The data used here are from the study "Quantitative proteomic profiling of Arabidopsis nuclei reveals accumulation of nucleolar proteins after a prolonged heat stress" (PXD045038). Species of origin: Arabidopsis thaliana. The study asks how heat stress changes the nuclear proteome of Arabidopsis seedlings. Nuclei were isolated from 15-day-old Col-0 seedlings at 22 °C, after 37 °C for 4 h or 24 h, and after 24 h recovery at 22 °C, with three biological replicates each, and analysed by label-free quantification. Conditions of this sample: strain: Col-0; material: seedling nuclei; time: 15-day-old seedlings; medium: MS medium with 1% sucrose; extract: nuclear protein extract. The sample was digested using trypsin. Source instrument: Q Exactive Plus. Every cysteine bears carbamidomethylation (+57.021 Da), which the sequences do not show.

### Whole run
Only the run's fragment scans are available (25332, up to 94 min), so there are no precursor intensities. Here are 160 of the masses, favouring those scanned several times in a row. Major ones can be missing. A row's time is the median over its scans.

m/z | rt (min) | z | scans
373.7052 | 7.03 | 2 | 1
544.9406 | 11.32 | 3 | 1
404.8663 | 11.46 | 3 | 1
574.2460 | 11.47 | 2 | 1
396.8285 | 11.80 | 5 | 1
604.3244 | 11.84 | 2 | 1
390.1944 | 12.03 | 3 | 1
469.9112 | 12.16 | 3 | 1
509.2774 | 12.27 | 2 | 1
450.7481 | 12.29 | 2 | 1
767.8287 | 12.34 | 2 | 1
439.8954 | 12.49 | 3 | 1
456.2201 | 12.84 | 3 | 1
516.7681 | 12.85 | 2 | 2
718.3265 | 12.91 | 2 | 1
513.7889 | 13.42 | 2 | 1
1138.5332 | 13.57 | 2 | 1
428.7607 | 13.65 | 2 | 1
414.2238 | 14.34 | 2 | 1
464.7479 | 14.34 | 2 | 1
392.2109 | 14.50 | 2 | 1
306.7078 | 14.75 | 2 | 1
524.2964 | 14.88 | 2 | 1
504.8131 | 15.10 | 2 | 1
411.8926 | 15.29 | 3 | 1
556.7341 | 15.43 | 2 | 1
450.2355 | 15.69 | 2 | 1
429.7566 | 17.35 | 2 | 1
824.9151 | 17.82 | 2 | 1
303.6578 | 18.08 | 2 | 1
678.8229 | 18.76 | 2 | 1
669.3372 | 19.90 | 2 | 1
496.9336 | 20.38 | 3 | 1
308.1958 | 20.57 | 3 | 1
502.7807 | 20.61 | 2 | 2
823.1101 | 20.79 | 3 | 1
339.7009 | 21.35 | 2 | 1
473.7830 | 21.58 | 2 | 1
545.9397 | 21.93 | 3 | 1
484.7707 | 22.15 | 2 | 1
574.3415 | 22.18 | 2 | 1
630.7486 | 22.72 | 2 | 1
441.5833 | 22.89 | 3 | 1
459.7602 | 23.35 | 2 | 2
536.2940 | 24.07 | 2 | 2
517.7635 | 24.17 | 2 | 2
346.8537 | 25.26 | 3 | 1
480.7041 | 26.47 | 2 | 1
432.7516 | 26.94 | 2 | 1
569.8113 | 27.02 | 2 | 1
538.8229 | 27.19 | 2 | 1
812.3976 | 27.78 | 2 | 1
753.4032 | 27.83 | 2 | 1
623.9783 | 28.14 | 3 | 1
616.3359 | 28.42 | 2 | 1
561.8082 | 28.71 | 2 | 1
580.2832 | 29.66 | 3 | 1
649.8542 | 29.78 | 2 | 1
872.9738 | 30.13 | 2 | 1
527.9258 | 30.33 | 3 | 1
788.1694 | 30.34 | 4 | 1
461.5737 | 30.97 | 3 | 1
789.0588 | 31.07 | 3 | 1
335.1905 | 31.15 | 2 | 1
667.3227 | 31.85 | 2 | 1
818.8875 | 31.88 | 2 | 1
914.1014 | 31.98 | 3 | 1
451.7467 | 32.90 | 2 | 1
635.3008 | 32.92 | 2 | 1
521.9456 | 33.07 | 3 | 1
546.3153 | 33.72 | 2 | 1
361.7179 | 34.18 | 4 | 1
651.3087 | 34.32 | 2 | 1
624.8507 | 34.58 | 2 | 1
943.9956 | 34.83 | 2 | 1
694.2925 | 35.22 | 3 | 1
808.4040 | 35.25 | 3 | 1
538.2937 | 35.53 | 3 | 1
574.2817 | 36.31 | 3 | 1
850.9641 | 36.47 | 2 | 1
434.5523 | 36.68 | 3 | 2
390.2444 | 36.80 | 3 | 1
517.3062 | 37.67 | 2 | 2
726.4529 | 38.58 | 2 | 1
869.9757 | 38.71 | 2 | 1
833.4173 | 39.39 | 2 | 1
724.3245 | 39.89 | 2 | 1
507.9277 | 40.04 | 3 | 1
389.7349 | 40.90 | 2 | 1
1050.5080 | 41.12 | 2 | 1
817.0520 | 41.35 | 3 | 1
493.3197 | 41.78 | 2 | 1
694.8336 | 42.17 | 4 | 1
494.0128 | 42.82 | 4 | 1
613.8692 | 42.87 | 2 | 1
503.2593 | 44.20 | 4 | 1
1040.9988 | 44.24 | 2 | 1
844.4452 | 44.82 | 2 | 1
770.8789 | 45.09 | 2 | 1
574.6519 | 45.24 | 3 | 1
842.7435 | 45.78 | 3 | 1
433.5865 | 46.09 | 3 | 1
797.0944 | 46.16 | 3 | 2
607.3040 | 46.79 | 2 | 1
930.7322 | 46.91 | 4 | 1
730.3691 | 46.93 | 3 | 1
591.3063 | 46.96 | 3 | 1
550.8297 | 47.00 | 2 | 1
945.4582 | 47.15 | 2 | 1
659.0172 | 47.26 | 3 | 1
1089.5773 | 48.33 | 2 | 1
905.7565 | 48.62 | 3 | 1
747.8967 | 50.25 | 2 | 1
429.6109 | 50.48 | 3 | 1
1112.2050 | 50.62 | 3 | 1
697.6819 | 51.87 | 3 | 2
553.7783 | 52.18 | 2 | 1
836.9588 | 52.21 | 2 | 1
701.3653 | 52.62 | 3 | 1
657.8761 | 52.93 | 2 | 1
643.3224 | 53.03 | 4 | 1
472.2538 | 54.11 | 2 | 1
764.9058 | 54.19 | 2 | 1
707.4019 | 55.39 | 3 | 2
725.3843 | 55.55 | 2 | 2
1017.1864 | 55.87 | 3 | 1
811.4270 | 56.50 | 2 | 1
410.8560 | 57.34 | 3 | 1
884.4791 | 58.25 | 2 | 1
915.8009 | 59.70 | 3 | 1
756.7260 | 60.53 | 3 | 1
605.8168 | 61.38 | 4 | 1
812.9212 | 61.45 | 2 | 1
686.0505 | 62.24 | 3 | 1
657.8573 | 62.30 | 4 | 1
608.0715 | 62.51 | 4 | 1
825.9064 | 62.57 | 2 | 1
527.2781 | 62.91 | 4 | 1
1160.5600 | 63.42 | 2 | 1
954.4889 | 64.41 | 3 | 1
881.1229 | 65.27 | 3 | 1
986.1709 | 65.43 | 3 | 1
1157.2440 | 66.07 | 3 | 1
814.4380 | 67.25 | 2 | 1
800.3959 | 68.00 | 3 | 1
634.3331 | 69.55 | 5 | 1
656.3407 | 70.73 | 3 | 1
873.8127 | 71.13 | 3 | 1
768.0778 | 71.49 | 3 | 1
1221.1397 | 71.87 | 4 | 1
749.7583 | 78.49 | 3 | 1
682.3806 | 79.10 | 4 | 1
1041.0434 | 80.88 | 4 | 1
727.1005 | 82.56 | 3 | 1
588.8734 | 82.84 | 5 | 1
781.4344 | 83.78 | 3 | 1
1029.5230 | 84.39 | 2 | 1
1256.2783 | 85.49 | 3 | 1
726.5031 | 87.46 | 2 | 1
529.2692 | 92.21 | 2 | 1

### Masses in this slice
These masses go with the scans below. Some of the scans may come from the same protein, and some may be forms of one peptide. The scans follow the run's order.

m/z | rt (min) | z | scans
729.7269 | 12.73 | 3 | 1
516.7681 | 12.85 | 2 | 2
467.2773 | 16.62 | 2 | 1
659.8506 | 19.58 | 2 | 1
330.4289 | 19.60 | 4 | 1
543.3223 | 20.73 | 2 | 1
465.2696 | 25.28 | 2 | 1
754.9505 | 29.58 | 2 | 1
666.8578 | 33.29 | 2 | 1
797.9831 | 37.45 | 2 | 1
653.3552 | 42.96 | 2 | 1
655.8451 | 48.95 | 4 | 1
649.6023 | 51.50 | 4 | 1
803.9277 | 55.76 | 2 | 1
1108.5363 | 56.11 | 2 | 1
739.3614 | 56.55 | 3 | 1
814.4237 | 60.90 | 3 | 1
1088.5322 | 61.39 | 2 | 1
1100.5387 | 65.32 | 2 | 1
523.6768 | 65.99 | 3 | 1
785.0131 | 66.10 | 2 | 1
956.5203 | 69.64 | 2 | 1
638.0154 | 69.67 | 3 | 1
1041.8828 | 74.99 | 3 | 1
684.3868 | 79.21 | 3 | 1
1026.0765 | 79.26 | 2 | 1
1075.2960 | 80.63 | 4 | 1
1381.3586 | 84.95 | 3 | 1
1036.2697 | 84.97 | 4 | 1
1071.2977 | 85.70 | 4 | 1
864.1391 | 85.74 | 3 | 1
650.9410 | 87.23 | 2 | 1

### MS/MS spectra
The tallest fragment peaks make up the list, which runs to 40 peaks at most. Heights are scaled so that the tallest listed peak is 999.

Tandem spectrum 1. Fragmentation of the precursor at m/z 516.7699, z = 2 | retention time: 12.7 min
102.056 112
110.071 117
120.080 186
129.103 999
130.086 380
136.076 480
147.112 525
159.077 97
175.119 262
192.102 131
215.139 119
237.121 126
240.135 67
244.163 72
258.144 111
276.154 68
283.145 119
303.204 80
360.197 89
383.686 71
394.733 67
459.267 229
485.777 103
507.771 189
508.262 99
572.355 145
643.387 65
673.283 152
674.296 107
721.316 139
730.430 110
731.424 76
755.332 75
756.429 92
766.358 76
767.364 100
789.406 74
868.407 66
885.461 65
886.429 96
Peptide candidates: {"EDADRVSLK": "90%"}
Source protein: Small ribosomal subunit protein bS16cy (RPS16-1, O65686)
Fragment matches: a1 = 102.056 | y1-H2O = 129.103 | y1-NH3 = 130.086 | y1 = 147.112 | y4-NH3++ = 215.139 | y7++ = 394.733 | p-H2O++ = 507.771 | p-NH3++ = 508.262 | b7-H2O = 755.332 | b8-H2O = 868.407 | b8 = 886.429

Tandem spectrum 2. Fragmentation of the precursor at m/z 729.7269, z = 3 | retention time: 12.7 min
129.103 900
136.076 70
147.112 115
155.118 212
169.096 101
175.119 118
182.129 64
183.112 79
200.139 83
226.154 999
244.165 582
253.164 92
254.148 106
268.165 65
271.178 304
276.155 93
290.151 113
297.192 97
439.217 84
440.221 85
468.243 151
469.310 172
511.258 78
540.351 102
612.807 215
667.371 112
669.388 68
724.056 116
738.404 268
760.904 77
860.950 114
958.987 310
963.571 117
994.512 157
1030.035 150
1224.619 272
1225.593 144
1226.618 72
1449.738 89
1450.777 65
Peptide candidates: {"KAAPVAEAPKPAEEEEAPKPK": "99%"}
Source protein: Probable elongation factor 1-gamma 2 (At1g57720, Q9FVT2)
Fragment matches: y1-H2O = 129.103 | y1 = 147.112 | int AP = 169.096 | b2-H2O = 182.129 | b2-NH3 = 183.112 | b2 = 200.139 | y2-H2O = 226.154 | y2 = 244.165 | b3-H2O = 253.164 | b3-NH3 = 254.148 | int APV = 268.165 | b3 = 271.178 | int APK = 297.192 | int PVAEA = 468.243 | y4 = 469.310 | y5 = 540.351 | y11++ = 612.807 | b7 = 667.371 | y6 = 669.388 | p-NH3+++ = 724.056 | b8 = 738.404 | y14++ = 760.904 | y16++ = 860.950 | y18++ = 958.987 | b10 = 963.571 | y19++ = 994.512 | y20++ = 1030.035 | y11 = 1224.619 | y13 = 1449.738

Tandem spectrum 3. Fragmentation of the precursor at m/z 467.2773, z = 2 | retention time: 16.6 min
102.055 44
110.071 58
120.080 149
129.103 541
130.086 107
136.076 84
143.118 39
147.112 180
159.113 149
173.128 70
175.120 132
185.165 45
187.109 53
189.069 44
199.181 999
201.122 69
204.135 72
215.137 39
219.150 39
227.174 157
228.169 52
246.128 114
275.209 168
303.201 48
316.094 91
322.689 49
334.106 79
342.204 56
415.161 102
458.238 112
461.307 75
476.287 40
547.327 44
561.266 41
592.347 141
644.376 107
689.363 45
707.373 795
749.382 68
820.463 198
Peptide candidates: {"LIDMSVKK": "99%"}
Source protein: ATP synthase subunit delta, chloroplastic (ATPD, Q9SSS9)
Fragment matches: y1-H2O = 129.103 | y1-NH3 = 130.086 | y1 = 147.112 | int SV-CO = 159.113 | int SV = 187.109 | a2 = 199.181 | b2 = 227.174 | int VK = 228.169 | y2 = 275.209 | int DMS-H2O = 316.094 | int DMS = 334.106 | b3 = 342.204 | y4 = 461.307 | y5 = 592.347 | y6-H2O = 689.363 | y6 = 707.373 | y7 = 820.463

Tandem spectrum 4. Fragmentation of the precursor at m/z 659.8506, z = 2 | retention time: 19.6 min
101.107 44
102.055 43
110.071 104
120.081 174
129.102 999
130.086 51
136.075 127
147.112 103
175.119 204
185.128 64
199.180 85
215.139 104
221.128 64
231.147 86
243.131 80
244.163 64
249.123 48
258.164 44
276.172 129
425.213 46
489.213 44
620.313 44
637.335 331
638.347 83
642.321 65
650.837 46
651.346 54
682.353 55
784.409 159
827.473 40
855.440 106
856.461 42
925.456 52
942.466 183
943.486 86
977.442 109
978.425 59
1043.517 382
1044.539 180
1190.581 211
Peptide candidates: {"KFTSAFPHVER": "99%"}
Source protein: Probable elongation factor 1-gamma 2 (At1g57720, Q9FVT2)
Fragment matches: a1 = 101.107 | E immonium = 102.055 | H immonium = 110.071 | F immonium = 120.081 | y1 = 175.119 | int FT-CO = 221.128 | int FT = 249.123 | b2-H2O = 258.164 | b2 = 276.172 | y5-NH3 = 620.313 | y5 = 637.335 | p-H2O++ = 650.837 | p-NH3++ = 651.346 | b6 = 682.353 | y6 = 784.409 | y7 = 855.440 | y8-NH3 = 925.456 | y8 = 942.466 | y9 = 1043.517 | y10 = 1190.581

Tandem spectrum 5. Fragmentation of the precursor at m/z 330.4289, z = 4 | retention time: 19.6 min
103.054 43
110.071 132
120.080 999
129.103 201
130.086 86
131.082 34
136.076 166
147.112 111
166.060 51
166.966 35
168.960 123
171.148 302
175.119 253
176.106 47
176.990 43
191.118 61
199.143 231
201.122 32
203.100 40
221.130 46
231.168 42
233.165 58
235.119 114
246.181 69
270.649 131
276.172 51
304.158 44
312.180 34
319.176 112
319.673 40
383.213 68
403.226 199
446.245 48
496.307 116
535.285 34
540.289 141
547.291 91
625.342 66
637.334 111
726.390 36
The same neutral mass as scan 4, in a different charge state and at about the same time. Shared peaks include scan 4's b2, y1 and y5.
Peptide candidates: {"KFTSAFPHVER": "99%"}
Source protein: Probable elongation factor 1-gamma 2 (At1g57720, Q9FVT2)
Fragment matches: H immonium = 110.071 | F immonium = 120.080 | y1 = 175.119 | int PH = 235.119 | y4++ = 270.649 | b2 = 276.172 | y2 = 304.158 | y5++ = 319.176 | y3 = 403.226 | b4-H2O = 446.245 | b5 = 535.285 | y4 = 540.289 | y5 = 637.334

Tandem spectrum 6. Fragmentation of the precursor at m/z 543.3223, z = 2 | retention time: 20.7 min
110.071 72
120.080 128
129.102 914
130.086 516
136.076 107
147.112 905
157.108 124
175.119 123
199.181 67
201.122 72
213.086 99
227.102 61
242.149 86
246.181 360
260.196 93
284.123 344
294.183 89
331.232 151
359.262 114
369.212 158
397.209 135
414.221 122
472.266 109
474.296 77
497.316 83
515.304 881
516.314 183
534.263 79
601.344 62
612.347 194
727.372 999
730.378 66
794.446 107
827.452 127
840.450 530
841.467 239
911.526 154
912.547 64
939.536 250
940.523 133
Peptide candidates: {"RQVIDDIVK": "99%"}
Source protein: ATP synthase subunit delta, chloroplastic (ATPD, Q9SSS9)
Fragment matches: y1-H2O = 129.102 | y1-NH3 = 130.086 | y1 = 147.112 | y2 = 246.181 | y3 = 359.262 | y4 = 474.296 | b4 = 497.316 | b5 = 612.347 | b6 = 727.372 | b7 = 840.450 | y8-H2O = 911.526 | b8 = 939.536

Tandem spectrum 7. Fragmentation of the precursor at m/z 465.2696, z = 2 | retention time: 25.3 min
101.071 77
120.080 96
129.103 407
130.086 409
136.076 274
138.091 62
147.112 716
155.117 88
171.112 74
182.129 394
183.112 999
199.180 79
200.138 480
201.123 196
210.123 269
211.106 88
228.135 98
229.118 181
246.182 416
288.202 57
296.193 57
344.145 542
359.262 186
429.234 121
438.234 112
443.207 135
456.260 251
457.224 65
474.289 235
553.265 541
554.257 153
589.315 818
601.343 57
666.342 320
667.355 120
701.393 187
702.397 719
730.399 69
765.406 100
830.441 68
Against scan 6, this peptide measures about 156.11 Da lighter. Shared peaks include scan 6's y1, y2, y3 and y4.
Peptide candidates: {"QVIDDIVK": "99%"}
Source protein: ATP synthase subunit delta, chloroplastic (ATPD, Q9SSS9)
Fragment matches: a1 = 101.071 | y1-H2O = 129.103 | y1-NH3 = 130.086 | y1 = 147.112 | a2 = 200.138 | int ID-CO = 201.123 | b2-H2O = 210.123 | b2-NH3 = 211.106 | b2 = 228.135 | int ID = 229.118 | y2 = 246.182 | int IDD = 344.145 | y3 = 359.262 | b4-H2O = 438.234 | int VIDD = 443.207 | p-H2O++ = 456.260 | int IDDI = 457.224 | y4 = 474.289 | b5-H2O = 553.265 | y5 = 589.315 | b6-H2O = 666.342 | y6 = 702.397 | b7-H2O = 765.406

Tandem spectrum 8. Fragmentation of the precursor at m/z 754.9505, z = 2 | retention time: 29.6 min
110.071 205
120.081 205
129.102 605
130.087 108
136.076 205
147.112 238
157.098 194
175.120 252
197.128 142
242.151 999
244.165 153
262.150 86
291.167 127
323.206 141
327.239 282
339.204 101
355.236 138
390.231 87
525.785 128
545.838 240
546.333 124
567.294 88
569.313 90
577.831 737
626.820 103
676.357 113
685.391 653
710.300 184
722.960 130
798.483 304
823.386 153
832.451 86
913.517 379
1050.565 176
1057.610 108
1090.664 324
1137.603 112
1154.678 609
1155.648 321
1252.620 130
Peptide candidates: {"AGLIPPKPM(+15.99)VVVGSK": "99%"}
Source protein: Small ribosomal subunit protein bS16cy (RPS16-1, O65686)
Fragment matches: y1-H2O = 129.102 | y1-NH3 = 130.087 | y1 = 147.112 | b3 = 242.151 | y3 = 291.167 | int PPK = 323.206 | a4 = 327.239 | b4 = 355.236 | y4 = 390.231 | y11-CH4SO++ = 545.838 | int PPKPM(+15.99) = 567.294 | y11-NH3++ = 569.313 | y11++ = 577.831 | y8 = 832.451 | y10 = 1057.610 | y11-CH4SO = 1090.664 | y11 = 1154.678

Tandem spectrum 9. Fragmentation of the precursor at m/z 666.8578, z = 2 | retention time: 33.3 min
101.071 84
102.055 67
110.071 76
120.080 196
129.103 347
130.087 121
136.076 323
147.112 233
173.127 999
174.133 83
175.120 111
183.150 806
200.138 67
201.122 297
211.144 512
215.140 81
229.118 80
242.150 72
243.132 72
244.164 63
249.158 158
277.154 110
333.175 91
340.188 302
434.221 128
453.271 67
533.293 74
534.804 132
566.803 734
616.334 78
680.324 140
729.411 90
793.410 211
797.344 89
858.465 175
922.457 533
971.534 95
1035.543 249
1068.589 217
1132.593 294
Peptide candidates: {"TVPLEIM(+15.99)VTGEK": "99%"}
Source protein: Peptidyl-prolyl cis-trans isomerase CYP38, chloroplastic (CYP38, Q9SSA5)
Fragment matches: E immonium = 102.055 | y1-H2O = 129.103 | y1-NH3 = 130.087 | y1 = 147.112 | a2 = 173.127 | a2 isotope = 174.133 | int PL-CO = 183.150 | b2 = 201.122 | int PL = 211.144 | int LE-CO = 215.140 | int LE = 243.132 | y3 = 333.175 | int PLE = 340.188 | y4 = 434.221 | int PLEI = 453.271 | y5 = 533.293 | y10++ = 566.803 | y11++ = 616.334 | y6 = 680.324 | y7-CH4SO = 729.411 | y7 = 793.410 | y8 = 922.457 | y9-CH4SO = 971.534 | y9 = 1035.543 | y10-CH4SO = 1068.589 | y10 = 1132.593

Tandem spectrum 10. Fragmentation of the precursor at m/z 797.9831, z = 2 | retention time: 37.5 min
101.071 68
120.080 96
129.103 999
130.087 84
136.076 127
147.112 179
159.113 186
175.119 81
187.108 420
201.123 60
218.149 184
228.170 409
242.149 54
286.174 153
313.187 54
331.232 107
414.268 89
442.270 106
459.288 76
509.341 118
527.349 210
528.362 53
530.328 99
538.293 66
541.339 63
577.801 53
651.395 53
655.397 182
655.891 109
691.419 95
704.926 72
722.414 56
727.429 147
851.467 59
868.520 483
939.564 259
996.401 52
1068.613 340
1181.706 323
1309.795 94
Peptide candidates: {"SVVKLEAPQLAQIAK": "99%"}
Source protein: ATP synthase subunit delta, chloroplastic (ATPD, Q9SSS9)
Fragment matches: Q immonium = 101.071 | y1-H2O = 129.103 | y1-NH3 = 130.087 | y1 = 147.112 | a2 = 159.113 | b2 = 187.108 | y2-NH3 = 201.123 | y2 = 218.149 | int VK = 228.170 | int QL = 242.149 | b3 = 286.174 | int QLA = 313.187 | y3 = 331.232 | b4 = 414.268 | y4-NH3 = 442.270 | y4 = 459.288 | b5-H2O = 509.341 | b5 = 527.349 | y5 = 530.328 | int PQLAQ = 538.293 | y12++ = 655.397 | y13++ = 704.926 | b7 = 727.429 | y8 = 868.520 | y9 = 939.564 | y10 = 1068.613 | y11 = 1181.706 | y12 = 1309.795

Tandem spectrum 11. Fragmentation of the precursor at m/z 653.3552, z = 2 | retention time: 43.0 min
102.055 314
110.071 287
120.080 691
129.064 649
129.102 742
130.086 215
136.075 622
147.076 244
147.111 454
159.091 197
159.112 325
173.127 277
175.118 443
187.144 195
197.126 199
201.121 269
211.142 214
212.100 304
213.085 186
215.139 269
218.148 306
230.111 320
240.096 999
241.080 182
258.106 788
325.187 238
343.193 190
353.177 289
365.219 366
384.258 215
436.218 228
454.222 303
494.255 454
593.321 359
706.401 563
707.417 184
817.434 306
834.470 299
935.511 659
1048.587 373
Peptide candidates: {"EQLTQLVEFAK": "99%"}
Source protein: LL-diaminopimelate aminotransferase, chloroplastic (DAP, Q93ZN9)
Fragment matches: a1 = 102.055 | F immonium = 120.080 | y1-H2O = 129.102 | y1-NH3 = 130.086 | y1 = 147.111 | int LT-CO = 187.144 | int LT-H2O = 197.126 | y2-NH3 = 201.121 | int LT = 215.139 | y2 = 218.148 | a2 = 230.111 | b2-H2O = 240.096 | b2-NH3 = 241.080 | b2 = 258.106 | a3 = 343.193 | b3-H2O = 353.177 | y3 = 365.219 | b4-H2O = 454.222 | y4 = 494.255 | y5 = 593.321 | y6 = 706.401 | y7-NH3 = 817.434 | y7 = 834.470 | y8 = 935.511 | y9 = 1048.587

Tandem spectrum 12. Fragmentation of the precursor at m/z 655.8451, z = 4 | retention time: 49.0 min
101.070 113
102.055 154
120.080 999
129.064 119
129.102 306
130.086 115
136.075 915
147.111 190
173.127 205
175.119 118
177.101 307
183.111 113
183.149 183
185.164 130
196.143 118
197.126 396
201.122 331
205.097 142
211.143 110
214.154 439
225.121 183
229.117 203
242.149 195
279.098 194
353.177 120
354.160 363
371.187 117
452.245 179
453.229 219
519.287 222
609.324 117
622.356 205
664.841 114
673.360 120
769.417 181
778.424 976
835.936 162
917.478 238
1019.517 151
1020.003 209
Peptide candidates: {"QIEVLGFYDPLQGKEDADRVSLK": "90%"}
Source protein: Small ribosomal subunit protein bS16cy (RPS16-1, O65686)
Fragment matches: a1 = 101.070 | E immonium = 102.055 | F immonium = 120.080 | y1-H2O = 129.102 | y1-NH3 = 130.086 | Y immonium = 136.075 | y1 = 147.111 | int SL-CO = 173.127 | int GF-CO = 177.101 | int SL-H2O = 183.111 | int PL-CO = 183.149 | int SL = 201.122 | int GF = 205.097 | int PL = 211.143 | a2 = 214.154 | b2-NH3 = 225.121 | int EV = 229.117 | b2 = 242.149 | int YD = 279.098 | b3-H2O = 353.177 | b3-NH3 = 354.160 | b3 = 371.187 | y8++ = 452.245 | b4-NH3 = 453.229 | y14+++ = 519.287 | y11++ = 609.324 | b6-H2O = 622.356 | y12-NH3++ = 664.841 | y12++ = 673.360 | b7-H2O = 769.417 | y14++ = 778.424 | y15++ = 835.936 | y16++ = 917.478 | y18++ = 1019.517

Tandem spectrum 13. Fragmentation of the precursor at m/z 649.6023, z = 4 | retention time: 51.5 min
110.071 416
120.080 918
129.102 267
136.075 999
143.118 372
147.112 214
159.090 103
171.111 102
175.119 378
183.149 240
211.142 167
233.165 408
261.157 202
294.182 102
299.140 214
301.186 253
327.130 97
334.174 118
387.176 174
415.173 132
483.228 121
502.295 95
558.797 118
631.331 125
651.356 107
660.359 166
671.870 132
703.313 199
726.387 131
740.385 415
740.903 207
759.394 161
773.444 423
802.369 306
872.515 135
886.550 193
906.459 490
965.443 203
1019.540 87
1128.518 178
Peptide candidates: {"RPYMLRPDIISHPLFQELVDR": "90%"}
Source protein: Auxin-responsive protein SAUR78 (SAUR78, Q9C9E1)
Fragment matches: H immonium = 110.071 | F immonium = 120.080 | Y immonium = 136.075 | y1 = 175.119 | int PL = 211.142 | int LF-CO = 233.165 | int LF = 261.157 | y4 = 502.295 | y9++ = 558.797 | y5 = 631.331 | b11++ = 671.870 | b12++ = 740.385 | y6 = 759.394 | y7 = 906.459 | y8 = 1019.540

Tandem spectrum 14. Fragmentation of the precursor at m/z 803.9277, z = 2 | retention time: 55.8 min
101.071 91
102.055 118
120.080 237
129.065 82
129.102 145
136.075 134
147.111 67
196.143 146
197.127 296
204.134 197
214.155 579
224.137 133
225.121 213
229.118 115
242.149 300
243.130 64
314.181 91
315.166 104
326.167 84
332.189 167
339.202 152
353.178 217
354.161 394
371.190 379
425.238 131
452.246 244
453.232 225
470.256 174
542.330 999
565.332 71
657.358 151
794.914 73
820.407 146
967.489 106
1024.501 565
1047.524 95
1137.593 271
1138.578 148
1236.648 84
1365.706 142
Against scan 12, this peptide measures about 1013.51 Da lighter. Shared peaks include that scan's b2, b3 and y1.
Peptide candidates: {"QIEVLGFYDPLQGK": "99%"}
Source protein: Small ribosomal subunit protein bS16cy (RPS16-1, O65686)
Fragment matches: a1 = 101.071 | E immonium = 102.055 | F immonium = 120.080 | y1-H2O = 129.102 | Y immonium = 136.075 | y1 = 147.111 | y2 = 204.134 | a2 = 214.155 | b2-H2O = 224.137 | b2-NH3 = 225.121 | int EV = 229.118 | b2 = 242.149 | y3-H2O = 314.181 | y3-NH3 = 315.166 | int DPL = 326.167 | y3 = 332.189 | int PLQ = 339.202 | b3-H2O = 353.178 | b3-NH3 = 354.161 | b3 = 371.190 | b4-H2O = 452.246 | b4-NH3 = 453.232 | b4 = 470.256 | y5 = 542.330 | b5-H2O = 565.332 | y6 = 657.358 | p-H2O++ = 794.914 | y7 = 820.407 | y8 = 967.489 | y9 = 1024.501 | b9-H2O = 1047.524 | y10 = 1137.593 | y11 = 1236.648 | y12 = 1365.706

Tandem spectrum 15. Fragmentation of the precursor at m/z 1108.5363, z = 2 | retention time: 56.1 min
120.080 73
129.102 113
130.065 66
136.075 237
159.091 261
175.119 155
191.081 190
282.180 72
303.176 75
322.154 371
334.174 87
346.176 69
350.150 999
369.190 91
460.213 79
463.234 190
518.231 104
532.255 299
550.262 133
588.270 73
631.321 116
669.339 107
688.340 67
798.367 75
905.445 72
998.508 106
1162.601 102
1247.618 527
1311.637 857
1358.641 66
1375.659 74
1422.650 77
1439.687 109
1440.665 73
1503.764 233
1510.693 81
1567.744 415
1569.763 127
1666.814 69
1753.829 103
Peptide candidates: {"YWLSVGAQPTDTVESM(+15.99)LFR": "99%"}
Source protein: Small ribosomal subunit protein bS16cy (RPS16-1, O65686)
Fragment matches: F immonium = 120.080 | Y immonium = 136.075 | W immonium = 159.091 | y1 = 175.119 | a2 = 322.154 | b2 = 350.150 | b3 = 463.234 | b4-H2O = 532.255 | b4 = 550.262 | b5-H2O = 631.321 | y5 = 669.339 | b6-H2O = 688.340 | y6 = 798.367 | b8 = 905.445 | y8 = 998.508 | y11-CH4SO = 1247.618 | y11 = 1311.637 | y12-NH3 = 1422.650 | y12 = 1439.687 | y13 = 1510.693 | y14 = 1567.744 | y15 = 1666.814 | y16 = 1753.829

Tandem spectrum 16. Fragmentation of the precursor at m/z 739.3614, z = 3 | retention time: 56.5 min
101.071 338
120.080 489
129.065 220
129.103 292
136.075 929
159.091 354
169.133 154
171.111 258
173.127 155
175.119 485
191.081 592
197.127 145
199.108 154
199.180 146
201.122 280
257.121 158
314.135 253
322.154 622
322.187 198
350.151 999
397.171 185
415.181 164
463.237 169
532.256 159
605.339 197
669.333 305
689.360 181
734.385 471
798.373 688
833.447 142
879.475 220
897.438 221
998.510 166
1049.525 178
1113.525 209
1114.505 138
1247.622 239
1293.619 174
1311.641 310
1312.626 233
Same neutral mass as scan 15, at another charge and at about the same time. Recurring here: scan 15's b2, b3, y1, y5, y6, y8 and y11.
Peptide candidates: {"YWLSVGAQPTDTVESM(+15.99)LFR": "99%"}
Source protein: Small ribosomal subunit protein bS16cy (RPS16-1, O65686)
Fragment matches: Q immonium = 101.071 | F immonium = 120.080 | int GA = 129.065 | Y immonium = 136.075 | W immonium = 159.091 | int PT-CO = 171.111 | int LS-CO = 173.127 | y1 = 175.119 | int PT = 199.108 | int LS = 201.122 | int PTD = 314.135 | a2 = 322.154 | y2 = 322.187 | b2 = 350.151 | int PTDT = 415.181 | b3 = 463.237 | b4-H2O = 532.256 | y5-CH4SO = 605.339 | y5 = 669.333 | y6-CH4SO = 734.385 | y6 = 798.373 | y7-CH4SO = 833.447 | y7 = 897.438 | y8 = 998.510 | y9-CH4SO = 1049.525 | y9 = 1113.525 | y11-CH4SO = 1247.622 | y11-H2O = 1293.619 | y11 = 1311.641

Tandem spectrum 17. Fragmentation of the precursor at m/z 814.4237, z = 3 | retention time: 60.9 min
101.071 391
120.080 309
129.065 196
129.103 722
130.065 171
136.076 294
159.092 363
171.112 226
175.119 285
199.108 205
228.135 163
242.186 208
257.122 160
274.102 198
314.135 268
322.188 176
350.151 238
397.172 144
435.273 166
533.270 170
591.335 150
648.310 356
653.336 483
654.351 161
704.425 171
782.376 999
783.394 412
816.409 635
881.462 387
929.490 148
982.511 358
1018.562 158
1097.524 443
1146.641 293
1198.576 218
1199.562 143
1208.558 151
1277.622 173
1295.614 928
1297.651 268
Peptide candidates: {"IKYWLSVGAQPTDTVESMLFR": "99%"}
Source protein: Small ribosomal subunit protein bS16cy (RPS16-1, O65686)
Fragment matches: Q immonium = 101.071 | F immonium = 120.080 | int GA = 129.065 | Y immonium = 136.076 | W immonium = 159.092 | int PT-CO = 171.112 | y1 = 175.119 | int PT = 199.108 | int VGA = 228.135 | b2 = 242.186 | int PTD = 314.135 | y2 = 322.188 | int YW = 350.151 | y3 = 435.273 | b4 = 591.335 | y11++ = 648.310 | y5 = 653.336 | b5 = 704.425 | y6 = 782.376 | y7 = 881.462 | b17-H2O++ = 929.490 | y8 = 982.511 | b9 = 1018.562 | y9 = 1097.524 | b10 = 1146.641 | y10 = 1198.576 | y11-H2O = 1277.622 | y11 = 1295.614

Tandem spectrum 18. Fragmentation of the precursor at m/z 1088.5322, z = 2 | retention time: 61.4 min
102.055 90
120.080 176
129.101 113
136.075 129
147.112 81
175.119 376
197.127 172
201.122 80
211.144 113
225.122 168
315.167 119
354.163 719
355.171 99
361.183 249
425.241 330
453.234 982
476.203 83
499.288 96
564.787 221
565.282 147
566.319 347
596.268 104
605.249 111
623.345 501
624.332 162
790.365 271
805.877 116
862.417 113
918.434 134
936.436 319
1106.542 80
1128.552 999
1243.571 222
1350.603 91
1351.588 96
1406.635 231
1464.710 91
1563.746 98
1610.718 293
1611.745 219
Peptide candidates: {"(-17.03)-QIEVLGFYDPLQGKEDADR": "99%"}
Source protein: Small ribosomal subunit protein bS16cy (RPS16-1, O65686)
Fragment matches: E immonium = 102.055 | F immonium = 120.080 | Y immonium = 136.075 | y1 = 175.119 | a2 = 197.127 | int PL = 211.144 | b2 = 225.122 | b3 = 354.163 | y3 = 361.183 | a4 = 425.241 | b4 = 453.234 | y4 = 476.203 | y10++ = 564.787 | b5 = 566.319 | y5 = 605.249 | b6 = 623.345 | y7 = 790.365 | y14++ = 805.877 | y15++ = 862.417 | y8 = 918.434 | y10 = 1128.552 | y11 = 1243.571 | y12 = 1406.635 | y14 = 1610.718
Probably mixed in: SLNIAIVLDEGLPSPTESYR, 2+, precursor 1087.57. Ions: b2 = 201.122 | b3 = 315.167 | b5 = 499.288 | y8 = 936.436 | y10 = 1106.542

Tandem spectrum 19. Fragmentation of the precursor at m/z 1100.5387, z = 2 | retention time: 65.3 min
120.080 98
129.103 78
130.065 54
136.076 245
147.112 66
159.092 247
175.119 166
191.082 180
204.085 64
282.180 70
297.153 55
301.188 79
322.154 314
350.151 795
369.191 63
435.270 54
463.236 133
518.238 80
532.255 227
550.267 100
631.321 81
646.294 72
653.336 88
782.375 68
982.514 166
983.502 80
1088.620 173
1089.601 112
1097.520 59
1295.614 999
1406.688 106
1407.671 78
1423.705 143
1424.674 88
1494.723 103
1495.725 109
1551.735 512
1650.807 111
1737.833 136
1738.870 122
Relative to scan 15, the neutral mass is about 16.00 Da lighter. Recurring here: that scan's b2, b3, b4 and y1. Shifted by that mass: scan 15's y5 to 653.336, y6 to 782.375, y8 to 982.514, y11 to 1295.614, y12 to 1423.705.
Peptide candidates: {"YWLSVGAQPTDTVESMLFR": "99%"}
Source protein: Small ribosomal subunit protein bS16cy (RPS16-1, O65686)
Fragment matches: F immonium = 120.080 | Y immonium = 136.076 | W immonium = 159.092 | y1 = 175.119 | int AQP = 297.153 | a2 = 322.154 | b2 = 350.151 | y3 = 435.270 | b3 = 463.236 | b4-H2O = 532.255 | b4 = 550.267 | b5-H2O = 631.321 | y5 = 653.336 | y6 = 782.375 | y8 = 982.514 | y9 = 1097.520 | y11 = 1295.614 | y12-NH3 = 1406.688 | y12 = 1423.705 | y13 = 1494.723 | y13 isotope = 1495.725 | y14 = 1551.735 | y15 = 1650.807 | y16 = 1737.833

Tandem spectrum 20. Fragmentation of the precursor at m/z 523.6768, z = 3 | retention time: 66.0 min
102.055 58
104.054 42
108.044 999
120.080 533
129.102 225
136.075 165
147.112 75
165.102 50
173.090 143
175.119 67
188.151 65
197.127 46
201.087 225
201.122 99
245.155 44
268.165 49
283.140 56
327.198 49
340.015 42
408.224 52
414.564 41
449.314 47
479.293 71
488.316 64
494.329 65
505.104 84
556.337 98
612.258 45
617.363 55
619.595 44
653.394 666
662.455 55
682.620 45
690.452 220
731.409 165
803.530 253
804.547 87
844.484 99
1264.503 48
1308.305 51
Peptide candidates: {"IPVIGPLLIPPVNVK": "90%"}
Source protein: NAD(P)-binding Rossmann-fold superfamily protein (At5g15910, Q949S7)
Fragment matches: y1-H2O = 129.102 | y1 = 147.112 | int IGP = 268.165 | y6++ = 327.198 | y9-NH3++ = 488.316 | y5 = 556.337 | y6 = 653.394 | a7 = 662.455 | b7 = 690.452 | b8 = 803.530

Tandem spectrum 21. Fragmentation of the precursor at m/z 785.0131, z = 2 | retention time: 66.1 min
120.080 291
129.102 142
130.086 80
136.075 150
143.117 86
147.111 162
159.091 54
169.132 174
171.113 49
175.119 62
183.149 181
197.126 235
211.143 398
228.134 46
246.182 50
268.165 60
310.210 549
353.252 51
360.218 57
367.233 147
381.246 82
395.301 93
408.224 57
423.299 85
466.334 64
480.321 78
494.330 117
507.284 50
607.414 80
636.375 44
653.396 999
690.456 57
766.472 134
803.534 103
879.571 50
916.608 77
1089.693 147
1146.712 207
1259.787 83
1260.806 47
Same neutral mass as scan 20, at another charge and at about the same time. The peaks in common include scan 20's b7, b8, y1 and y6.
Peptide candidates: {"IPVIGPLLIPPVNVK": "99%"}
Source protein: NAD(P)-binding Rossmann-fold superfamily protein (At5g15910, Q949S7)
Fragment matches: y1-H2O = 129.102 | y1-NH3 = 130.086 | int IG-CO = 143.117 | y1 = 147.111 | int PV-CO = 169.132 | int IG = 171.113 | a2 = 183.149 | int PV = 197.126 | b2 = 211.143 | y2 = 246.182 | int IGP = 268.165 | b3 = 310.210 | y3 = 360.218 | int PVIG = 367.233 | int IGPL = 381.246 | a4 = 395.301 | int PPVN = 408.224 | b4 = 423.299 | b5 = 480.321 | y6-NH3 = 636.375 | y6 = 653.396 | b7 = 690.456 | y7 = 766.472 | b8 = 803.534 | y8 = 879.571 | b9 = 916.608 | y10 = 1089.693 | y11 = 1146.712 | y12 = 1259.787

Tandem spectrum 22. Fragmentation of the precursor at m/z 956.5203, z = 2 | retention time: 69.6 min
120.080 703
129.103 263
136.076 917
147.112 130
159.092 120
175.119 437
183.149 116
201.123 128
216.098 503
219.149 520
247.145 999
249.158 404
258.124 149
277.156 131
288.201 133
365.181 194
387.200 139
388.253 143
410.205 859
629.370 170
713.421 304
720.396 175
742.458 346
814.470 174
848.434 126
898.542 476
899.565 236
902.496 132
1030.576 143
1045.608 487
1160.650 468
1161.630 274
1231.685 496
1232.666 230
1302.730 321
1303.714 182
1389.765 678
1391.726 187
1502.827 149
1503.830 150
Peptide candidates: {"FVYISAADFGVINNLIR": "99%"}
Source protein: NAD(P)-binding Rossmann-fold superfamily protein (At5g15910, Q949S7)
Fragment matches: F immonium = 120.080 | Y immonium = 136.076 | y1 = 175.119 | int IS = 201.123 | a2 = 219.149 | b2 = 247.145 | int YI-CO = 249.158 | int YI = 277.156 | y2 = 288.201 | b3 = 410.205 | y5 = 629.370 | y6 = 742.458 | y8 = 898.542 | y9 = 1045.608 | y10 = 1160.650 | y11 = 1231.685 | y12 = 1302.730 | y13 = 1389.765 | y14 = 1502.827 | y14 isotope = 1503.830

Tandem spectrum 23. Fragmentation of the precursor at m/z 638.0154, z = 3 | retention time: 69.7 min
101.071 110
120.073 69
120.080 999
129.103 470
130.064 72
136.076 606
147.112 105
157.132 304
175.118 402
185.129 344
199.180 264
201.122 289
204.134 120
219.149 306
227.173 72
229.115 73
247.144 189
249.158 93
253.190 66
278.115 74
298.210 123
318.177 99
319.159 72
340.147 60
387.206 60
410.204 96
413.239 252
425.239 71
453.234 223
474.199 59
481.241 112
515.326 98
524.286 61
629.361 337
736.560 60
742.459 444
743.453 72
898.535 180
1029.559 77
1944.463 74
Same neutral mass as scan 22, at another charge and at about the same time. Recurring here: that scan's b2, b3, y1, y5, y6 and y8.
Peptide candidates: {"FVYISAADFGVINNLIR": "90%"}
Source protein: NAD(P)-binding Rossmann-fold superfamily protein (At5g15910, Q949S7)
Fragment matches: F immonium = 120.080 | Y immonium = 136.076 | y1 = 175.118 | int LI-CO = 199.180 | int IS = 201.122 | a2 = 219.149 | int LI = 227.173 | b2 = 247.144 | b3 = 410.204 | y4 = 515.326 | y5 = 629.361 | y6 = 742.459 | y8 = 898.535

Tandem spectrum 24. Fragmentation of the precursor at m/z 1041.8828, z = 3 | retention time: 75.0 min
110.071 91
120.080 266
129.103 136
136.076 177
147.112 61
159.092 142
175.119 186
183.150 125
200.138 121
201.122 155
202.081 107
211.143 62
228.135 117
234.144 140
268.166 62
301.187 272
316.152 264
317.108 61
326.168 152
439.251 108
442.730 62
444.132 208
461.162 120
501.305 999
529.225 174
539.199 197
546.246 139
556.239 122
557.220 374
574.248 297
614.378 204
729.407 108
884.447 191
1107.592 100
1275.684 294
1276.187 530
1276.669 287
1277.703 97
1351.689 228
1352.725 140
Peptide candidates: no confident match

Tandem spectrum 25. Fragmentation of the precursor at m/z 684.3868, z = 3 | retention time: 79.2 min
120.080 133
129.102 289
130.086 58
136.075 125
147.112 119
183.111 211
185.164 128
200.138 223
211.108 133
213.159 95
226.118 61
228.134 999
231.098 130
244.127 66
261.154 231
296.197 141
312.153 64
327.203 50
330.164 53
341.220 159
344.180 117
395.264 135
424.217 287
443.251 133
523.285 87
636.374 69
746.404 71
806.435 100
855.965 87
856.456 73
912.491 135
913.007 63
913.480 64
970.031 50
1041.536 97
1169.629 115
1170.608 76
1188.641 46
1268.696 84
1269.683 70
Peptide candidates: {"INIVTEIVKEFELVYNK": "99%"}
Source protein: ATP synthase subunit delta, chloroplastic (ATPD, Q9SSS9)
Fragment matches: F immonium = 120.080 | y1-H2O = 129.102 | y1-NH3 = 130.086 | Y immonium = 136.075 | y1 = 147.112 | int IV-CO = 185.164 | a2 = 200.138 | b2-NH3 = 211.108 | int IV = 213.159 | b2 = 228.134 | int TE = 231.098 | y2-NH3 = 244.127 | y2 = 261.154 | int VTE-H2O = 312.153 | int NIV = 327.203 | int VTE = 330.164 | b3 = 341.220 | int TEI = 344.180 | y3 = 424.217 | int IVTE = 443.251 | y4 = 523.285 | y5 = 636.374 | y13++ = 806.435 | y14++ = 855.965 | y7 = 912.491 | y8 = 1041.536 | y9 = 1169.629 | y10 = 1268.696

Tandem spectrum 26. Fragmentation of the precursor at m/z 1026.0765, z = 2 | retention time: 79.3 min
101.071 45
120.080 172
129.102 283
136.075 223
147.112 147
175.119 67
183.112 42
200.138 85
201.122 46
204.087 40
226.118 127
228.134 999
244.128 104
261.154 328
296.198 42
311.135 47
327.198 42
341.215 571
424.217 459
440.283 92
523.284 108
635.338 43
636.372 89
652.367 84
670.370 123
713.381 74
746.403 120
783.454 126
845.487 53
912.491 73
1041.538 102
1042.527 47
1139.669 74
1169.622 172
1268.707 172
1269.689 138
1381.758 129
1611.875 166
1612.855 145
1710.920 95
The same neutral mass as scan 25, at another charge and at about the same time. Recurring here: scan 25's y2, y3, y4, y5, y7, y8, y9 and y10.
Peptide candidates: {"INIVTEIVKEFELVYNK": "99%"}
Source protein: ATP synthase subunit delta, chloroplastic (ATPD, Q9SSS9)
Fragment matches: F immonium = 120.080 | y1-H2O = 129.102 | Y immonium = 136.075 | y1 = 147.112 | int VT-H2O = 183.112 | a2 = 200.138 | int VT = 201.122 | b2 = 228.134 | y2-NH3 = 244.128 | y2 = 261.154 | int NIV = 327.198 | b3 = 341.215 | y3 = 424.217 | b4 = 440.283 | y4 = 523.284 | y5 = 636.372 | b6-H2O = 652.367 | b6 = 670.370 | b7 = 783.454 | y7 = 912.491 | y8 = 1041.538 | b10 = 1139.669 | y9 = 1169.622 | y10 = 1268.707 | b11-NH3 = 1269.689 | y11 = 1381.758 | y13 = 1611.875 | y14 = 1710.920

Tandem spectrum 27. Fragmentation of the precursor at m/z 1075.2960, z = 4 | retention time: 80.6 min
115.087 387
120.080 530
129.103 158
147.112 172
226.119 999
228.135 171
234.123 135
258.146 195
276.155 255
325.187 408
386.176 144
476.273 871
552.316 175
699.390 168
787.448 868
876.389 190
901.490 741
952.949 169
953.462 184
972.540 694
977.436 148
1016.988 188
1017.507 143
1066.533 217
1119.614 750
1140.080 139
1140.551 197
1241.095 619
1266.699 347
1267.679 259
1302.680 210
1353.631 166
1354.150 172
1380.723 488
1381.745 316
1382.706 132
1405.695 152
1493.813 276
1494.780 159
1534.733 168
Peptide candidates: {"RNDTM(+15.99)ELTVTDIEKLEQVFSDPQVLNFFANPTITVEK": "99%"}
Source protein: ATP synthase subunit delta, chloroplastic (ATPD, Q9SSS9)
Fragment matches: F immonium = 120.080 | y1-H2O = 129.103 | y1 = 147.112 | int PQ = 226.119 | int QV = 228.135 | y2-H2O = 258.146 | y2 = 276.155 | int PQV = 325.187 | b3 = 386.176 | y4 = 476.273 | int PQVLN = 552.316 | y7 = 787.448 | b7 = 876.389 | y8 = 901.490 | b16++ = 952.949 | y9 = 972.540 | b8 = 977.436 | b17++ = 1016.988 | b18++ = 1066.533 | y10 = 1119.614 | b19++ = 1140.080 | b21++ = 1241.095 | b23++ = 1353.631 | y12 = 1380.723 | y24++ = 1382.706 | y13 = 1493.813 | y26-H2O++ = 1494.780 | b13 = 1534.733

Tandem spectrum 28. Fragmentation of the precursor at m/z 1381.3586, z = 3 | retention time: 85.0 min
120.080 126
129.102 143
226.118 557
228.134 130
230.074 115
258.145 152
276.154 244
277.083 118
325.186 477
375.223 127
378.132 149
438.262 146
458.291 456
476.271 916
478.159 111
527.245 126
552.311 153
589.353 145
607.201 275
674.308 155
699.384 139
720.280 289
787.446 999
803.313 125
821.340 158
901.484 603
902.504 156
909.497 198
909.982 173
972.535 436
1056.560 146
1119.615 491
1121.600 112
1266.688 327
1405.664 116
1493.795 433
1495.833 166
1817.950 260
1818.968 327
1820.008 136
Against scan 27, this peptide measures about 156.10 Da lighter. Recurring here: scan 27's y2, y4, y7, y8, y9, y10 and y13. Shifted by that mass: scan 27's b3 to 230.074 (b2 here), b7 to 720.280 (b6 here), b8 to 821.340 (b7 here).
Peptide candidates: {"NDTM(+15.99)ELTVTDIEKLEQVFSDPQVLNFFANPTITVEK": "90%"}
Source protein: ATP synthase subunit delta, chloroplastic (ATPD, Q9SSS9)
Fragment matches: F immonium = 120.080 | y1-H2O = 129.102 | int PQ = 226.118 | int QV = 228.134 | b2 = 230.074 | y2-H2O = 258.145 | y2 = 276.154 | int M(+15.99)E = 277.083 | int PQV = 325.186 | y3 = 375.223 | int TM(+15.99)E = 378.132 | y4 = 476.271 | b4 = 478.159 | int PQVLN = 552.311 | y5 = 589.353 | b5 = 607.201 | int PQVLNF = 699.384 | b6 = 720.280 | y7 = 787.446 | b7-H2O = 803.313 | b7 = 821.340 | y8 = 901.484 | y16++ = 909.497 | y9 = 972.535 | y10 = 1119.615 | y11 = 1266.688 | y13 = 1493.795 | y16 = 1817.950 | y16 isotope = 1818.968

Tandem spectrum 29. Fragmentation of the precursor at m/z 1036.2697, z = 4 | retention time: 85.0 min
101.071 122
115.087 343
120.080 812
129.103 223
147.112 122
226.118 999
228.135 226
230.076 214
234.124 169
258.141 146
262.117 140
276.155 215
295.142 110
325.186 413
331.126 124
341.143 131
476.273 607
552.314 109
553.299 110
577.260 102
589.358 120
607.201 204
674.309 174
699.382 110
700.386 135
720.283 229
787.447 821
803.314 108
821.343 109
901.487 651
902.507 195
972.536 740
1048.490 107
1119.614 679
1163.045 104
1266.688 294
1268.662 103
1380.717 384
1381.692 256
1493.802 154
The same neutral mass as scan 28, in a different charge state and at about the same time. Recurring here: that scan's y4, y5, y7, y8, y9, y10, y11 and y13.
Peptide candidates: {"NDTM(+15.99)ELTVTDIEKLEQVFSDPQVLNFFANPTITVEK": "90%"}
Source protein: ATP synthase subunit delta, chloroplastic (ATPD, Q9SSS9)
Fragment matches: Q immonium = 101.071 | F immonium = 120.080 | y1-H2O = 129.103 | y1 = 147.112 | int PQ = 226.118 | int QV = 228.135 | b2 = 230.076 | int NF-CO = 234.124 | y2-H2O = 258.141 | int NF = 262.117 | y2 = 276.155 | int FF = 295.142 | int PQV = 325.186 | b3 = 331.126 | y4 = 476.273 | int PQVLN = 552.314 | y5 = 589.358 | b5 = 607.201 | int PQVLNF = 699.382 | b6 = 720.283 | y7 = 787.447 | b7-H2O = 803.314 | b7 = 821.343 | y8 = 901.487 | y9 = 972.536 | y10 = 1119.614 | b20++ = 1163.045 | y11 = 1266.688 | y12 = 1380.717 | b24++ = 1381.692 | y13 = 1493.802

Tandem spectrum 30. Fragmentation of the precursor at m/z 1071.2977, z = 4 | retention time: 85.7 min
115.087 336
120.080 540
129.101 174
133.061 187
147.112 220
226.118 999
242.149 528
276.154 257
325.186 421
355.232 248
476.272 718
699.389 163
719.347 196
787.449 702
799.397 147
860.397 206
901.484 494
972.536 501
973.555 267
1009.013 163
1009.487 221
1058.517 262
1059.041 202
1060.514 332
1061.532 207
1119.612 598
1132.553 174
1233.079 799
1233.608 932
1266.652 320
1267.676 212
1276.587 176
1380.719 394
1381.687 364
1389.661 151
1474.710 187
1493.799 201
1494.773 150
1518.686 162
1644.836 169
Against scan 27, the neutral mass is about 15.99 Da lighter. Recurring here: scan 27's y2, y4, y7, y8, y9, y10, y12 and y13. Shifted by that mass, divided by the ion's charge: that scan's b7 to 860.397, b17++ to 1009.013, b18++ to 1058.517, b21++ to 1233.079.
Peptide candidates: {"RNDTMELTVTDIEKLEQVFSDPQVLNFFANPTITVEK": "99%"}
Source protein: ATP synthase subunit delta, chloroplastic (ATPD, Q9SSS9)
Fragment matches: F immonium = 120.080 | y1-H2O = 129.101 | y1 = 147.112 | int PQ = 226.118 | y2 = 276.154 | int PQV = 325.186 | y4 = 476.272 | y7 = 787.449 | b7 = 860.397 | y8 = 901.484 | y9 = 972.536 | b17++ = 1009.013 | b18++ = 1058.517 | b9 = 1060.514 | y10 = 1119.612 | b21++ = 1233.079 | y11 = 1266.652 | b11 = 1276.587 | y12 = 1380.719 | b12 = 1389.661 | y13 = 1493.799 | y26-H2O++ = 1494.773 | b13 = 1518.686

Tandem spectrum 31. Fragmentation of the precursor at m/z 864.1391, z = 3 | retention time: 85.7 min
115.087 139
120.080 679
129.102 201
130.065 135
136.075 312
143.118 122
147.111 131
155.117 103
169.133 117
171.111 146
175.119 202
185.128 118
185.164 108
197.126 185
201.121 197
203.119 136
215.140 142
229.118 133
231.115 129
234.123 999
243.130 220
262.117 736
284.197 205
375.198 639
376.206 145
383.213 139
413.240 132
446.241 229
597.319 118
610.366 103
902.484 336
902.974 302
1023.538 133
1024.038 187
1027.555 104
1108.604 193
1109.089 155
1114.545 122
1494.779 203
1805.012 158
Peptide candidates: {"NFIAVLEPVIGEAEKEYWTLLR": "90%"}
Source protein: La protein 1 (LA1, Q93ZV7)
Fragment matches: F immonium = 120.080 | Y immonium = 136.075 | int AV-CO = 143.118 | int PV-CO = 169.133 | int AV = 171.111 | y1 = 175.119 | int IA = 185.128 | int PV = 197.126 | int TL = 215.140 | a2 = 234.123 | b2 = 262.117 | int IAV = 284.197 | b3 = 375.198 | int AVLE = 413.240 | b4 = 446.241 | y15++ = 902.484 | y17++ = 1023.538 | y17++ isotope = 1024.038 | y8 = 1108.604 | y12 = 1494.779

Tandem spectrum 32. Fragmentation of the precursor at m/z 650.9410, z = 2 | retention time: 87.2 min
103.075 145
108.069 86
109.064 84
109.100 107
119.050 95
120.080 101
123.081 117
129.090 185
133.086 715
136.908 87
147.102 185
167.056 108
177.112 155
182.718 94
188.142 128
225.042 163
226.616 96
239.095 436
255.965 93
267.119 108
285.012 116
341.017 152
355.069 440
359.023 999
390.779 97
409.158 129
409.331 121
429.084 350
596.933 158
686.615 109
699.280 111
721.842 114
Peptide candidates: no confident match

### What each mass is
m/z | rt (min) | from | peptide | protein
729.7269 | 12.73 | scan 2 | KAAPVAEAPKPAEEEEAPKPK | At1g57720
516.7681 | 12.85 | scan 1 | EDADRVSLK | RPS16-1
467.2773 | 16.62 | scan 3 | LIDMSVKK | ATPD
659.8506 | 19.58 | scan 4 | KFTSAFPHVER | At1g57720
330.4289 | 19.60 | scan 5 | KFTSAFPHVER | At1g57720
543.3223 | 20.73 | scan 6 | RQVIDDIVK | ATPD
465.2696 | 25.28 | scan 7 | QVIDDIVK | ATPD
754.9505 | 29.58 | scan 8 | AGLIPPKPM(+15.99)VVVGSK | RPS16-1
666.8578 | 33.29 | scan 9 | TVPLEIM(+15.99)VTGEK | CYP38
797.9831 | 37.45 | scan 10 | SVVKLEAPQLAQIAK | ATPD
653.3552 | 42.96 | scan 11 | EQLTQLVEFAK | DAP
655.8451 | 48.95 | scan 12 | QIEVLGFYDPLQGKEDADRVSLK | RPS16-1
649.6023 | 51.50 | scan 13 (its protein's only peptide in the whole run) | RPYMLRPDIISHPLFQELVDR | SAUR78 (rests on one peptide)
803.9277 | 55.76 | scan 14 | QIEVLGFYDPLQGK | RPS16-1
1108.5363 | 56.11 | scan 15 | YWLSVGAQPTDTVESM(+15.99)LFR | RPS16-1
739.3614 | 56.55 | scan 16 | YWLSVGAQPTDTVESM(+15.99)LFR | RPS16-1
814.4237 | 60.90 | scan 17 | IKYWLSVGAQPTDTVESMLFR | RPS16-1
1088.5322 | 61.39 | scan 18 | (-17.03)-QIEVLGFYDPLQGKEDADR | RPS16-1
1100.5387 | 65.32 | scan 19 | YWLSVGAQPTDTVESMLFR | RPS16-1
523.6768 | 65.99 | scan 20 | IPVIGPLLIPPVNVK | NAD(P)-binding Rossmann-fold superfamily protein (Q949S7)
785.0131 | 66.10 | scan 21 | IPVIGPLLIPPVNVK | NAD(P)-binding Rossmann-fold superfamily protein (Q949S7)
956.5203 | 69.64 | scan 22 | FVYISAADFGVINNLIR | NAD(P)-binding Rossmann-fold superfamily protein (Q949S7)
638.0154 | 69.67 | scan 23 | FVYISAADFGVINNLIR | NAD(P)-binding Rossmann-fold superfamily protein (Q949S7)
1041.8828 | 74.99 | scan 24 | unknown | -
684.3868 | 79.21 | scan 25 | INIVTEIVKEFELVYNK | ATPD
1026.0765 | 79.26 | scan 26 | INIVTEIVKEFELVYNK | ATPD
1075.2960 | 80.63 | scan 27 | RNDTM(+15.99)ELTVTDIEKLEQVFSDPQVLNFFANPTITVEK | ATPD
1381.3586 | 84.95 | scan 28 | NDTM(+15.99)ELTVTDIEKLEQVFSDPQVLNFFANPTITVEK | ATPD
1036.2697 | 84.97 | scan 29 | NDTM(+15.99)ELTVTDIEKLEQVFSDPQVLNFFANPTITVEK | ATPD
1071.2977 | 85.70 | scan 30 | RNDTMELTVTDIEKLEQVFSDPQVLNFFANPTITVEK | ATPD
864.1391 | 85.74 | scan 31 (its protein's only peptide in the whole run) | NFIAVLEPVIGEAEKEYWTLLR | LA1 (rests on one peptide)
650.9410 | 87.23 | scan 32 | unknown | -

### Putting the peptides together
- Scans 1, 8, 12, 14, 15, 16, 17, 18 and 19: 7 peptides of Small ribosomal subunit protein bS16cy (RPS16-1, O65686). These scans cover residues 33-55 and 59-94 of its 113 residues.
- Scans 2, 4 and 5: 2 peptides of Probable elongation factor 1-gamma 2 (At1g57720, Q9FVT2). These scans cover residues 178-188 and 232-252 of its 413 residues.
- Scans 3, 6, 7, 10, 25, 26, 27, 28, 29 and 30: 7 peptides of ATP synthase subunit delta, chloroplastic (ATPD, Q9SSS9). These scans cover residues 65-101, 103-111, 132-148, 159-173 and 209-216 of its 234 residues.
- Scans 20, 21, 22 and 23: 2 peptides of NAD(P)-binding Rossmann-fold superfamily protein (At5g15910, Q949S7). These scans cover residues 146-162 and 225-239 of its 269 residues.